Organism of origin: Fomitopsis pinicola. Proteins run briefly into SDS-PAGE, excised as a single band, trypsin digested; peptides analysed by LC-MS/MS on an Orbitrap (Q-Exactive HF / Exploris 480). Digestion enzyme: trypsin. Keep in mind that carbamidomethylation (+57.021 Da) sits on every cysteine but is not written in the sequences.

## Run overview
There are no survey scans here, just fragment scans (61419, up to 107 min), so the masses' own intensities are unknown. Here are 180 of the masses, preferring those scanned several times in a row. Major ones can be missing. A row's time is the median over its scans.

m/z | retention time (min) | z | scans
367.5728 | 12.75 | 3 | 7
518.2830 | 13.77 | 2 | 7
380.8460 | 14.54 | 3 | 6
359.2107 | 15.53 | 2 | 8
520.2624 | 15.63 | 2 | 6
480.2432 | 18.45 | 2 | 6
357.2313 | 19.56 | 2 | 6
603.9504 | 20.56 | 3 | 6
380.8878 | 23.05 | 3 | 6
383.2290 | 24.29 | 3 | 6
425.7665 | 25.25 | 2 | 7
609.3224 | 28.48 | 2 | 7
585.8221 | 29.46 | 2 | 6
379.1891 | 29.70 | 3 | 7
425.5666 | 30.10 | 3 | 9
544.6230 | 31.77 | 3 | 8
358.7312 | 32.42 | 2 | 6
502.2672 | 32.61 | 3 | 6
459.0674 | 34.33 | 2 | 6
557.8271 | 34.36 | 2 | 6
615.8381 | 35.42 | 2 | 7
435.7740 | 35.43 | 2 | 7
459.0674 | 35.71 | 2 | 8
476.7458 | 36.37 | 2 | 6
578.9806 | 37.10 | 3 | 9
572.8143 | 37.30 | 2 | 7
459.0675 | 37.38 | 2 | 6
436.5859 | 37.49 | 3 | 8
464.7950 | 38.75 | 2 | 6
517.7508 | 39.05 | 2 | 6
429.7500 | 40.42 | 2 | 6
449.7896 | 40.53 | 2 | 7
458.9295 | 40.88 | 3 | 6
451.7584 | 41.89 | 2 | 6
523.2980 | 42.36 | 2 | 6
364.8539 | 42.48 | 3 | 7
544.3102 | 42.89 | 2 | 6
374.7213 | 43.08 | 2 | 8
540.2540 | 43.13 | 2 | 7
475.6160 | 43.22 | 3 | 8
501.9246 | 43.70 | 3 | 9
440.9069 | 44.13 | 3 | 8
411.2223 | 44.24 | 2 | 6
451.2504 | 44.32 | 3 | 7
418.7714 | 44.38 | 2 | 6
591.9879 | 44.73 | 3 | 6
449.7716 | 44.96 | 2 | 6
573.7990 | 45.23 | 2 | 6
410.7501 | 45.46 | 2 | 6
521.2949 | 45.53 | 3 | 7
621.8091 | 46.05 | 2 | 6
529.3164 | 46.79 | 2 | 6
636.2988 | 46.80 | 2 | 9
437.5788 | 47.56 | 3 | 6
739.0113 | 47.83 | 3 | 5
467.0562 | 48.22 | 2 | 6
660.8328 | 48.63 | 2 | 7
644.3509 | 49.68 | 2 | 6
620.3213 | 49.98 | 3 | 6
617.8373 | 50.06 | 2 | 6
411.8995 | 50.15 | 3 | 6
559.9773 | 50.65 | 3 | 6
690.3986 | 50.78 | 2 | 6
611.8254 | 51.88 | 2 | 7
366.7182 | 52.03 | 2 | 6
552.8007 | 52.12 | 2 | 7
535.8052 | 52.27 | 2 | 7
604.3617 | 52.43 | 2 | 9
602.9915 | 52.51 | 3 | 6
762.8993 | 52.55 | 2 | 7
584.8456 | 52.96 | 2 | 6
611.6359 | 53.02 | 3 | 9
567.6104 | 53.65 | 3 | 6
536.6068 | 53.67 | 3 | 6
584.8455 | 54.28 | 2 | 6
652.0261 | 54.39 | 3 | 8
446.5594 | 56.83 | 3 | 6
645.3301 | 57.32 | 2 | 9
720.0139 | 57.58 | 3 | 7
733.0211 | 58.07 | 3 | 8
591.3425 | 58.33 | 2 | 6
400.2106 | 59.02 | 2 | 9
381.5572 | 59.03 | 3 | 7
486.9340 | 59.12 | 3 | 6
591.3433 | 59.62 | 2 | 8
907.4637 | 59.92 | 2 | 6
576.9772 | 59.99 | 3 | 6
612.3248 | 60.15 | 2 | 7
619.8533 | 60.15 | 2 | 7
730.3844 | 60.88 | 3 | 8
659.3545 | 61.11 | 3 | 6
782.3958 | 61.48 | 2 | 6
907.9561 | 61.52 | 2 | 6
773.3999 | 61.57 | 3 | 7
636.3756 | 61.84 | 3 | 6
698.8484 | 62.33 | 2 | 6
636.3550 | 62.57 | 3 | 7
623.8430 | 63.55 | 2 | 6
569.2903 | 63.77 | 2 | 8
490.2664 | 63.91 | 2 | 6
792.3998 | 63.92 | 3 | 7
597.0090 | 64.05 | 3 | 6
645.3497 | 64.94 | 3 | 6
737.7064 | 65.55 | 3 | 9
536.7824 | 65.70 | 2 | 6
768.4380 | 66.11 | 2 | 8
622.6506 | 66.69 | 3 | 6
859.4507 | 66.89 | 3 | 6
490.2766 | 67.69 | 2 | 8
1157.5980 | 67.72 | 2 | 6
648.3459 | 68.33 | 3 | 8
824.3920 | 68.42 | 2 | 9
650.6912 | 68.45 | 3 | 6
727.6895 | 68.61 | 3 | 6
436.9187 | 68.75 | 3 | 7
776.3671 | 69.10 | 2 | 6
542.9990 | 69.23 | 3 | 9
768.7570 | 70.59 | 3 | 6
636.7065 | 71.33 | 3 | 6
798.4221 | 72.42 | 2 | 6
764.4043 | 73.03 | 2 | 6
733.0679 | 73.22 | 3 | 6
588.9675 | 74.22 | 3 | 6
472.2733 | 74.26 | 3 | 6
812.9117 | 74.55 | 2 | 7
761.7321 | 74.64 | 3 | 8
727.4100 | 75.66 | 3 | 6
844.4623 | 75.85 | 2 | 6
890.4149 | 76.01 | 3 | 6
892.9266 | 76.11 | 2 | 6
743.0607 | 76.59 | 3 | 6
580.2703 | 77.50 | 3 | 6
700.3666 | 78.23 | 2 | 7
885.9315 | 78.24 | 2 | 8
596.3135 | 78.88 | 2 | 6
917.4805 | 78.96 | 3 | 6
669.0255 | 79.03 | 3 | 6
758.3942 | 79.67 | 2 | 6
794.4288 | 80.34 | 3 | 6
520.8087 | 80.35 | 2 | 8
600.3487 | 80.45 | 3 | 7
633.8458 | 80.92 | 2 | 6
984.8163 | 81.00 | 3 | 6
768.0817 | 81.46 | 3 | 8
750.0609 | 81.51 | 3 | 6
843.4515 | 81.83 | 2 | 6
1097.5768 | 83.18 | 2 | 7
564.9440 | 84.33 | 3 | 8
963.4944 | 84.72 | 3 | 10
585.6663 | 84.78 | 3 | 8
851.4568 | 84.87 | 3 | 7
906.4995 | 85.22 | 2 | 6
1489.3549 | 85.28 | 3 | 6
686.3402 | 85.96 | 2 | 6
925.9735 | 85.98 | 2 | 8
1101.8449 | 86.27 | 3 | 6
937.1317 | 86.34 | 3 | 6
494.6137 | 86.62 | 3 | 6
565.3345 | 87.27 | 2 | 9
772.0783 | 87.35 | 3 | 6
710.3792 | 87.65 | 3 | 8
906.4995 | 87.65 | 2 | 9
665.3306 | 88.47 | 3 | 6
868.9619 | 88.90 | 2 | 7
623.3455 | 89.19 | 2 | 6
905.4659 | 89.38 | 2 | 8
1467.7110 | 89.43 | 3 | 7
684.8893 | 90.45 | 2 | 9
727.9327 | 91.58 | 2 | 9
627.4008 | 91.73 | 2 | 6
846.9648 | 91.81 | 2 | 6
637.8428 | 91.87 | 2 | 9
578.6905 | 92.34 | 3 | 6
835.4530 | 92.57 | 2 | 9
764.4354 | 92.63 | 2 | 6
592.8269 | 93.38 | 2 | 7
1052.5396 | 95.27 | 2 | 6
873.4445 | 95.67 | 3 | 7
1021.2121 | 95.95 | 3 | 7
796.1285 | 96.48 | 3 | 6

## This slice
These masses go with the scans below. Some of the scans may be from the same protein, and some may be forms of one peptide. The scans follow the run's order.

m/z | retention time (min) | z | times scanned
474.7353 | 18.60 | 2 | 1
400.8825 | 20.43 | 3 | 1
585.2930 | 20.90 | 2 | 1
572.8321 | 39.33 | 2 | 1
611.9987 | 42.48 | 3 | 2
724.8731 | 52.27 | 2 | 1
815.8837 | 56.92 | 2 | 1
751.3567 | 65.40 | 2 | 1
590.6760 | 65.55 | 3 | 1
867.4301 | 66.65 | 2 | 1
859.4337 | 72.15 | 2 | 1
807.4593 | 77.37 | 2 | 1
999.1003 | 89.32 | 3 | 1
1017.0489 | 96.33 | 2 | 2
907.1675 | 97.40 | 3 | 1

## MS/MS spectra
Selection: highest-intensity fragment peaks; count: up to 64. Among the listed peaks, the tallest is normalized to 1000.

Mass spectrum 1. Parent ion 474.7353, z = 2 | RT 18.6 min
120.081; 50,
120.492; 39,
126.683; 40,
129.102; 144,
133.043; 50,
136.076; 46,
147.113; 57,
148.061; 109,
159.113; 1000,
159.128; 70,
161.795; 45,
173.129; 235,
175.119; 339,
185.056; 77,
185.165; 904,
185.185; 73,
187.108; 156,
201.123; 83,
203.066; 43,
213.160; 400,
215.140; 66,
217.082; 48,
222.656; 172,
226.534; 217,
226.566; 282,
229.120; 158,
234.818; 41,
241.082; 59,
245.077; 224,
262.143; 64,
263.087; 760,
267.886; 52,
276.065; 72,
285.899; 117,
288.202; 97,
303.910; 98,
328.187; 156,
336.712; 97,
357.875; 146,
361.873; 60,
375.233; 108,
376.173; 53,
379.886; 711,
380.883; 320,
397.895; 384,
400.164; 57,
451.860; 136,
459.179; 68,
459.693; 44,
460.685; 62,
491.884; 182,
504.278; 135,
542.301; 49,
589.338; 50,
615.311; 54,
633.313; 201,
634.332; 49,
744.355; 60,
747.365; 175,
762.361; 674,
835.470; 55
Possible sequences: {"VSEEELSR": "firm, 99%"}
Protein: ABC transporter domain-containing protein (FOMPIDRAFT_1128638, S8DWH0, Fomitopsis schrenkii)
Labelled peaks: 159.113 is a2; 175.119 is y1; 187.108 is b2; 375.233 is y3; 504.278 is y4; 615.311 is y5-H2O; 633.313 is y5; 744.355 is y6-H2O; 762.361 is y6

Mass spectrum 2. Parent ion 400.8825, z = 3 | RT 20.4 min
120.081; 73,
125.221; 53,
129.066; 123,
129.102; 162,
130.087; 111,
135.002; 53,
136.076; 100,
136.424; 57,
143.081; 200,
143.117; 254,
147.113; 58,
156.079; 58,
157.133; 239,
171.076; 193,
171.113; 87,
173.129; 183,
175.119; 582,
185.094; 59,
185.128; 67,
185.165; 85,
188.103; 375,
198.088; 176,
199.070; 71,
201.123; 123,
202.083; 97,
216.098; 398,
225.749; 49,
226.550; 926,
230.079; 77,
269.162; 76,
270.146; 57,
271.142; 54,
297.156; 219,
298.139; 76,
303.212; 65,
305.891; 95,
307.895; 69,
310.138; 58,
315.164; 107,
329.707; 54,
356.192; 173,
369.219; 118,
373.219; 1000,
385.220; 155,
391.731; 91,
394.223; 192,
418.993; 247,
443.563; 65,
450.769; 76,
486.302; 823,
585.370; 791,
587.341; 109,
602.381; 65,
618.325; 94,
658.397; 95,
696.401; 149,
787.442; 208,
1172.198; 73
Possible sequences: {"NDAIENQLKR": "firm, 99%"}
Protein: Guanine nucleotide-binding protein subunit alpha (FOMPIDRAFT_1034807, S8FUA4, Fomitopsis schrenkii)
Labelled peaks: 175.119 is y1; 202.083 is a2; 230.079 is b2; 303.212 is y2; 329.707 is y5++; 385.220 is y6-H2O++; 394.223 is y6++; 450.769 is y7++; 658.397 is y5; 787.442 is y6

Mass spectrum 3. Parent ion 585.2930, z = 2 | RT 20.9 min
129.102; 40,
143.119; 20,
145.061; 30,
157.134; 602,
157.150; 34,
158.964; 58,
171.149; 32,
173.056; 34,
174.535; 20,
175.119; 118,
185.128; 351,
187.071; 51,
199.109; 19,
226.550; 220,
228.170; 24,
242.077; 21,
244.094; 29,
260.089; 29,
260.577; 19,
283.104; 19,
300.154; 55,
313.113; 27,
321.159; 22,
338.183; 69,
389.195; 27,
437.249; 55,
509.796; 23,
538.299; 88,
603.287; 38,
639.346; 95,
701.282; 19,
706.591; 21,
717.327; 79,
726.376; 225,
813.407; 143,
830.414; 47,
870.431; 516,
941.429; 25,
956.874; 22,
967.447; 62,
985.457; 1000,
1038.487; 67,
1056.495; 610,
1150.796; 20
Possible sequences: {"ALDSGSHGNRR": "fair, 70%"}
Protein: Uncharacterized protein (FOMPIDRAFT_1048561, S8EEL0, Fomitopsis schrenkii), if the peptide is right
Labelled peaks: 145.061 is int. SG; 157.134 is a2; 175.119 is y1; 185.128 is b2; 242.077 is int. DSG-H2O; 260.089 is int. DSG; 300.154 is b3; 639.346 is y5; 726.376 is y6; 870.431 is y8; 967.447 is y9-H2O; 985.457 is y9

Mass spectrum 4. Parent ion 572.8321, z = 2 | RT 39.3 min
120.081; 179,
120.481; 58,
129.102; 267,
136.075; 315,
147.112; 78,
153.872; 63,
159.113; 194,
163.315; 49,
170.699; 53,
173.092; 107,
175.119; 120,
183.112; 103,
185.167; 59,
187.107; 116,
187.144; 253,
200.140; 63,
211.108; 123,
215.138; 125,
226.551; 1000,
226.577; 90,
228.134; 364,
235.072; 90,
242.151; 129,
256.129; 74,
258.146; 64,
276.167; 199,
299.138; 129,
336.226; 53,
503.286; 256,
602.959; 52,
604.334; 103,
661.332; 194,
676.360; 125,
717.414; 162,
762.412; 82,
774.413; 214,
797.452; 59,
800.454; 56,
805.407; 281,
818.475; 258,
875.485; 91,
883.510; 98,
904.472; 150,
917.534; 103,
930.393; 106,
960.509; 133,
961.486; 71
Possible sequences: {"LNVTLTPSTAK": "firm, 99%"}
Protein: ribose-phosphate diphosphokinase (FOMPIDRAFT_1138542, S8ETU2, Fomitopsis schrenkii)
Labelled peaks: 129.102 is y1-H2O; 147.112 is y1; 200.140 is a2; 211.108 is b2-NH3; 228.134 is b2; 503.286 is y5; 604.334 is y6; 717.414 is y7; 800.454 is y8-H2O; 818.475 is y8; 917.534 is y9

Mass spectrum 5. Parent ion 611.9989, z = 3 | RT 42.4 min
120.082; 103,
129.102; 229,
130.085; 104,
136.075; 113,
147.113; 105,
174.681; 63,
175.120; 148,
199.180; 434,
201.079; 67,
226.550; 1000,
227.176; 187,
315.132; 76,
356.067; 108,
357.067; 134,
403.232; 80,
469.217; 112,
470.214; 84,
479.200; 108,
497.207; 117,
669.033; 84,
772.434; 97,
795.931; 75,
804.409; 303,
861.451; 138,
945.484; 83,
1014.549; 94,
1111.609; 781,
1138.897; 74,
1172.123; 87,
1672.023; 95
Possible sequences: {"ILTGNSHPELAQAVVER": "good, 90%"}
Protein: ribose-phosphate diphosphokinase (FOMPIDRAFT_1138542, S8ETU2, Fomitopsis schrenkii)
Labelled peaks: 175.120 is y1; 199.180 is a2; 227.176 is b2; 403.232 is y3; 772.434 is y7; 804.409 is y15++; 1014.549 is y9; 1111.609 is y10

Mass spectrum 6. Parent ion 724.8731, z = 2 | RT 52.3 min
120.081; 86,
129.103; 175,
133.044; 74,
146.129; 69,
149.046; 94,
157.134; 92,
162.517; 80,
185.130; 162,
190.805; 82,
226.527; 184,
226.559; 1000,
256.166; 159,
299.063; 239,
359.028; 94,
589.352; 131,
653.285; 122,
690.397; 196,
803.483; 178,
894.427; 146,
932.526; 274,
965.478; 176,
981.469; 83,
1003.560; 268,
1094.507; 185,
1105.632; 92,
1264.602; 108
Possible sequences: {"LAAVEAQLEGEYR": "firm, 99%"}
Protein: ABC transporter domain-containing protein (FOMPIDRAFT_1128638, S8DWH0, Fomitopsis schrenkii)
Labelled peaks: 157.134 is a2; 185.130 is b2; 256.166 is b3; 653.285 is y5; 894.427 is y7; 965.478 is y8; 1094.507 is y9; 1264.602 is y11

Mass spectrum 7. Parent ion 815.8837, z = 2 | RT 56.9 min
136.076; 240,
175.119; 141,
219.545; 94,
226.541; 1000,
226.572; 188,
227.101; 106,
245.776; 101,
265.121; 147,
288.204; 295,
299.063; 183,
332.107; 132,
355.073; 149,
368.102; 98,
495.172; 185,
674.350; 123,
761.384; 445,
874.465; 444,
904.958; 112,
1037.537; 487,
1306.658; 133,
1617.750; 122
Possible sequences: {"YTDDVYLSSSPDLR": "firm, 99%"}
Protein: ABC transporter domain-containing protein (FOMPIDRAFT_1128638, S8DWH0, Fomitopsis schrenkii)
Labelled peaks: 136.076 is immonium Y; 175.119 is y1; 265.121 is b2; 288.204 is y2; 332.107 is int. TDD; 495.172 is b4; 674.350 is y6; 761.384 is y7; 874.465 is y8; 1037.537 is y9

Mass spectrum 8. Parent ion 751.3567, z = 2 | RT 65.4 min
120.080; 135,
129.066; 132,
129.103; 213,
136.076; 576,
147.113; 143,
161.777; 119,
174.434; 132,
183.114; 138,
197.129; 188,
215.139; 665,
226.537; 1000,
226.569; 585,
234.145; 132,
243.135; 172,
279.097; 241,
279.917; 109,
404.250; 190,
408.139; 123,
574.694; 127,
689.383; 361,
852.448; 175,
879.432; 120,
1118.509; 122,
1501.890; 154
Possible sequences: {"EIYDEYGIDGLSK": "firm, 99%"}
Protein: DnaJ-domain-containing protein (FOMPIDRAFT_1161263, S8EAV6, Fomitopsis schrenkii)
Labelled peaks: 129.103 is y1-H2O; 136.076 is immonium Y; 147.113 is y1; 215.139 is a2; 234.145 is y2; 243.135 is b2; 404.250 is y4; 408.139 is int. YDE; 689.383 is y7; 852.448 is y8

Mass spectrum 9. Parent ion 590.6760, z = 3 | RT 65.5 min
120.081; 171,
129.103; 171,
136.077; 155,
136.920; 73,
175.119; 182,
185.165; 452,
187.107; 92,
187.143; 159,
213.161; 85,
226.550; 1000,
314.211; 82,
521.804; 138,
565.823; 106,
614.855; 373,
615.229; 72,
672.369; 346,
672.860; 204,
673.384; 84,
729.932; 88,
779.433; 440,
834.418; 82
Possible sequences: {"LVTIDVSPTIAESIRR": "fair, 65%", "IVTIDVSPTIAESIRR": "speculative, 25%"}
The sequence fits with Ile and with Leu.
Protein: ribose-phosphate diphosphokinase (FOMPIDRAFT_1138542, S8ETU2, Fomitopsis schrenkii)
Labelled peaks, assuming the first: 175.119 is y1; 185.165 is a2; 187.107 is int. VS; 213.161 is b2; 314.211 is b3; 521.804 is y9++; 614.855 is y11++; 672.369 is y12++; 779.433 is y14++

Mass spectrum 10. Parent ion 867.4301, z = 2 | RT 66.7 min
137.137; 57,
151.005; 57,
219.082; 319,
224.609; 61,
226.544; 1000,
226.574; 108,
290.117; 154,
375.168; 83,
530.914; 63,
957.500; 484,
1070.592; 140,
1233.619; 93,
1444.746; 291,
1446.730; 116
Possible sequences: {"M(+15.99)AAPNYLPTDQDILR": "good, 90%"}
Protein: Guanine nucleotide-binding protein subunit alpha (FOMPIDRAFT_1034807, S8FUA4, Fomitopsis schrenkii)
Labelled peaks: 219.082 is b2; 290.117 is b3; 375.168 is int. PNY; 957.500 is y8; 1070.592 is y9; 1444.746 is y12

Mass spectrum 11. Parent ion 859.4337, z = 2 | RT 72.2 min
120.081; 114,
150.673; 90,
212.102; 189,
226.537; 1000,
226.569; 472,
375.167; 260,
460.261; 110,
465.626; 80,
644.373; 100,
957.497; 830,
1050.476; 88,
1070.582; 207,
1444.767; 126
Compared with scan 10, the neutral mass is about 15.99 Da lighter. Shared peaks include scan 10's y8, y9 and y12.
Possible sequences: {"MAAPNYLPTDQDILR": "good, 90%"}
Protein: Guanine nucleotide-binding protein subunit alpha (FOMPIDRAFT_1034807, S8FUA4, Fomitopsis schrenkii)
Labelled peaks: 375.167 is int. PNY; 644.373 is y5; 957.497 is y8; 1070.582 is y9; 1444.767 is y12

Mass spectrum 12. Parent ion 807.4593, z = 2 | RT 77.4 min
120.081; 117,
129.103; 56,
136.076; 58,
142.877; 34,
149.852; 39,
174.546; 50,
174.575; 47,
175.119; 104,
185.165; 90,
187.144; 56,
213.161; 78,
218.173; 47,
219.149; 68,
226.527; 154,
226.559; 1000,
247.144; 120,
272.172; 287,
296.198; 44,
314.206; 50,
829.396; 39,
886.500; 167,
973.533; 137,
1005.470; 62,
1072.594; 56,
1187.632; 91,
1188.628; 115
Possible sequences: {"LVTIDVSPTIAESIR": "fair, 70%", "IVTIDVSPTIAESIR": "speculative, 25%"}
The sequence fits with Ile and with Leu.
Protein: ribose-phosphate diphosphokinase (FOMPIDRAFT_1138542, S8ETU2, Fomitopsis schrenkii)
Labelled peaks, assuming the first: 175.119 is y1; 185.165 is a2; 213.161 is b2; 296.198 is b3-H2O; 314.206 is b3; 886.500 is y8; 973.533 is y9; 1072.594 is y10; 1187.632 is y11; 1188.628 is y11 isotope

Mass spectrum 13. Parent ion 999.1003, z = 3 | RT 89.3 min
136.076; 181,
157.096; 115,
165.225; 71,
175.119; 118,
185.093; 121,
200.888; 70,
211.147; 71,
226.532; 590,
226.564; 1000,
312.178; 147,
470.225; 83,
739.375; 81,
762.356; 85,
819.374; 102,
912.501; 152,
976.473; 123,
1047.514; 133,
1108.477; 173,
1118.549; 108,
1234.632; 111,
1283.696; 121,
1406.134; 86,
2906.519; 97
Possible sequences: {"SPLGDYFPDYTGGDNYDAACDYLLHR": "good, 90%"}
Protein: Guanine nucleotide-binding protein subunit alpha (FOMPIDRAFT_1034807, S8FUA4, Fomitopsis schrenkii)
Labelled peaks: 136.076 is immonium Y; 157.096 is a2; 175.119 is y1; 185.093 is b2; 312.178 is y2; 470.225 is b5; 762.356 is b7-H2O; 976.473 is y7; 1047.514 is y8; 1108.477 is y19++; 1118.549 is y9

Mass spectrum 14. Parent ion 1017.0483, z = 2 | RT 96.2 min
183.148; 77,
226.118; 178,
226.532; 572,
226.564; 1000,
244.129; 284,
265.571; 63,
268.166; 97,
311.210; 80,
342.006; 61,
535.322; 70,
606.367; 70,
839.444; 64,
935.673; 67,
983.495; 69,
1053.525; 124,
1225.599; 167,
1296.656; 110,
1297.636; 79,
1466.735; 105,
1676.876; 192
Possible sequences: no confident match

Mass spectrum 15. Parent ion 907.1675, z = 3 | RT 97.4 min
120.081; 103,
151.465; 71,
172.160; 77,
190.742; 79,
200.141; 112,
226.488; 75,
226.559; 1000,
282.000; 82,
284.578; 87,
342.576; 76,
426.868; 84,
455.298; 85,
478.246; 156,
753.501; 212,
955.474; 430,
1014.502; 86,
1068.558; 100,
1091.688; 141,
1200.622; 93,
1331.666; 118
Possible sequences: {"RAVILSLPLQIEGEMLPPDVADSVR with an M+1 precursor": "tentative, 60%"}
Protein: Guanine nucleotide-binding protein subunit alpha (FOMPIDRAFT_1034807, S8FUA4, Fomitopsis schrenkii), if the peptide is right
Labelled peaks: 478.246 is y9++; 753.501 is b7; 955.474 is y9; 1068.558 is y10; 1091.688 is b10

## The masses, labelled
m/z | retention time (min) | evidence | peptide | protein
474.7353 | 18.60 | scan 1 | VSEEELSR | ABC transporter domain-containing protein (S8DWH0)
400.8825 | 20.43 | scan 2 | NDAIENQLKR | Guanine nucleotide-binding protein subunit alpha (S8FUA4)
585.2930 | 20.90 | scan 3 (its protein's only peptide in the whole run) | ALDSGSHGNRR (uncertain) | Uncharacterized protein (S8EEL0), if the peptide is right (rests on one peptide)
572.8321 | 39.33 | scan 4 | LNVTLTPSTAK | ribose-phosphate diphosphokinase (S8ETU2)
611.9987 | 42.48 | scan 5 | ILTGNSHPELAQAVVER | ribose-phosphate diphosphokinase (S8ETU2)
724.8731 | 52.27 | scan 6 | LAAVEAQLEGEYR | ABC transporter domain-containing protein (S8DWH0)
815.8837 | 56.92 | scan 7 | YTDDVYLSSSPDLR | ABC transporter domain-containing protein (S8DWH0)
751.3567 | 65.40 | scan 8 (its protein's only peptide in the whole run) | EIYDEYGIDGLSK | DnaJ-domain-containing protein (S8EAV6) (rests on one peptide)
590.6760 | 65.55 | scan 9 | LVTIDVSPTIAESIRR (I or L uncertain) | ribose-phosphate diphosphokinase (S8ETU2)
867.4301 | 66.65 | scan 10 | M(+15.99)AAPNYLPTDQDILR | Guanine nucleotide-binding protein subunit alpha (S8FUA4)
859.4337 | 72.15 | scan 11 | MAAPNYLPTDQDILR | Guanine nucleotide-binding protein subunit alpha (S8FUA4)
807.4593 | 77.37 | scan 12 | LVTIDVSPTIAESIR (I or L uncertain) | ribose-phosphate diphosphokinase (S8ETU2)
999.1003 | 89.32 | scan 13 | SPLGDYFPDYTGGDNYDAACDYLLHR | Guanine nucleotide-binding protein subunit alpha (S8FUA4)
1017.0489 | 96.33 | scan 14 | unknown | -
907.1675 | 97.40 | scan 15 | RAVILSLPLQIEGEMLPPDVADSVR with an M+1 precursor (uncertain) | Guanine nucleotide-binding protein subunit alpha (S8FUA4), if the peptide is right

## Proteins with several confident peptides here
- Scans 1, 6 and 7: 3 peptides of ABC transporter domain-containing protein (FOMPIDRAFT_1128638, S8DWH0, Fomitopsis schrenkii). These scans cover residues 51-58, 207-220 and 302-314 of its 748 residues.
- Scans 2, 10, 11 and 13: 3 peptides of Guanine nucleotide-binding protein subunit alpha (FOMPIDRAFT_1034807, S8FUA4, Fomitopsis schrenkii). These scans cover residues 17-26, 162-176 and 281-306 of its 354 residues. Scan 15 may belong here too.
- Scans 4, 5, 9 and 12: 4 peptides of ribose-phosphate diphosphokinase (FOMPIDRAFT_1138542, S8ETU2, Fomitopsis schrenkii). These scans cover residues 9-36 and 293-308 of its 334 residues.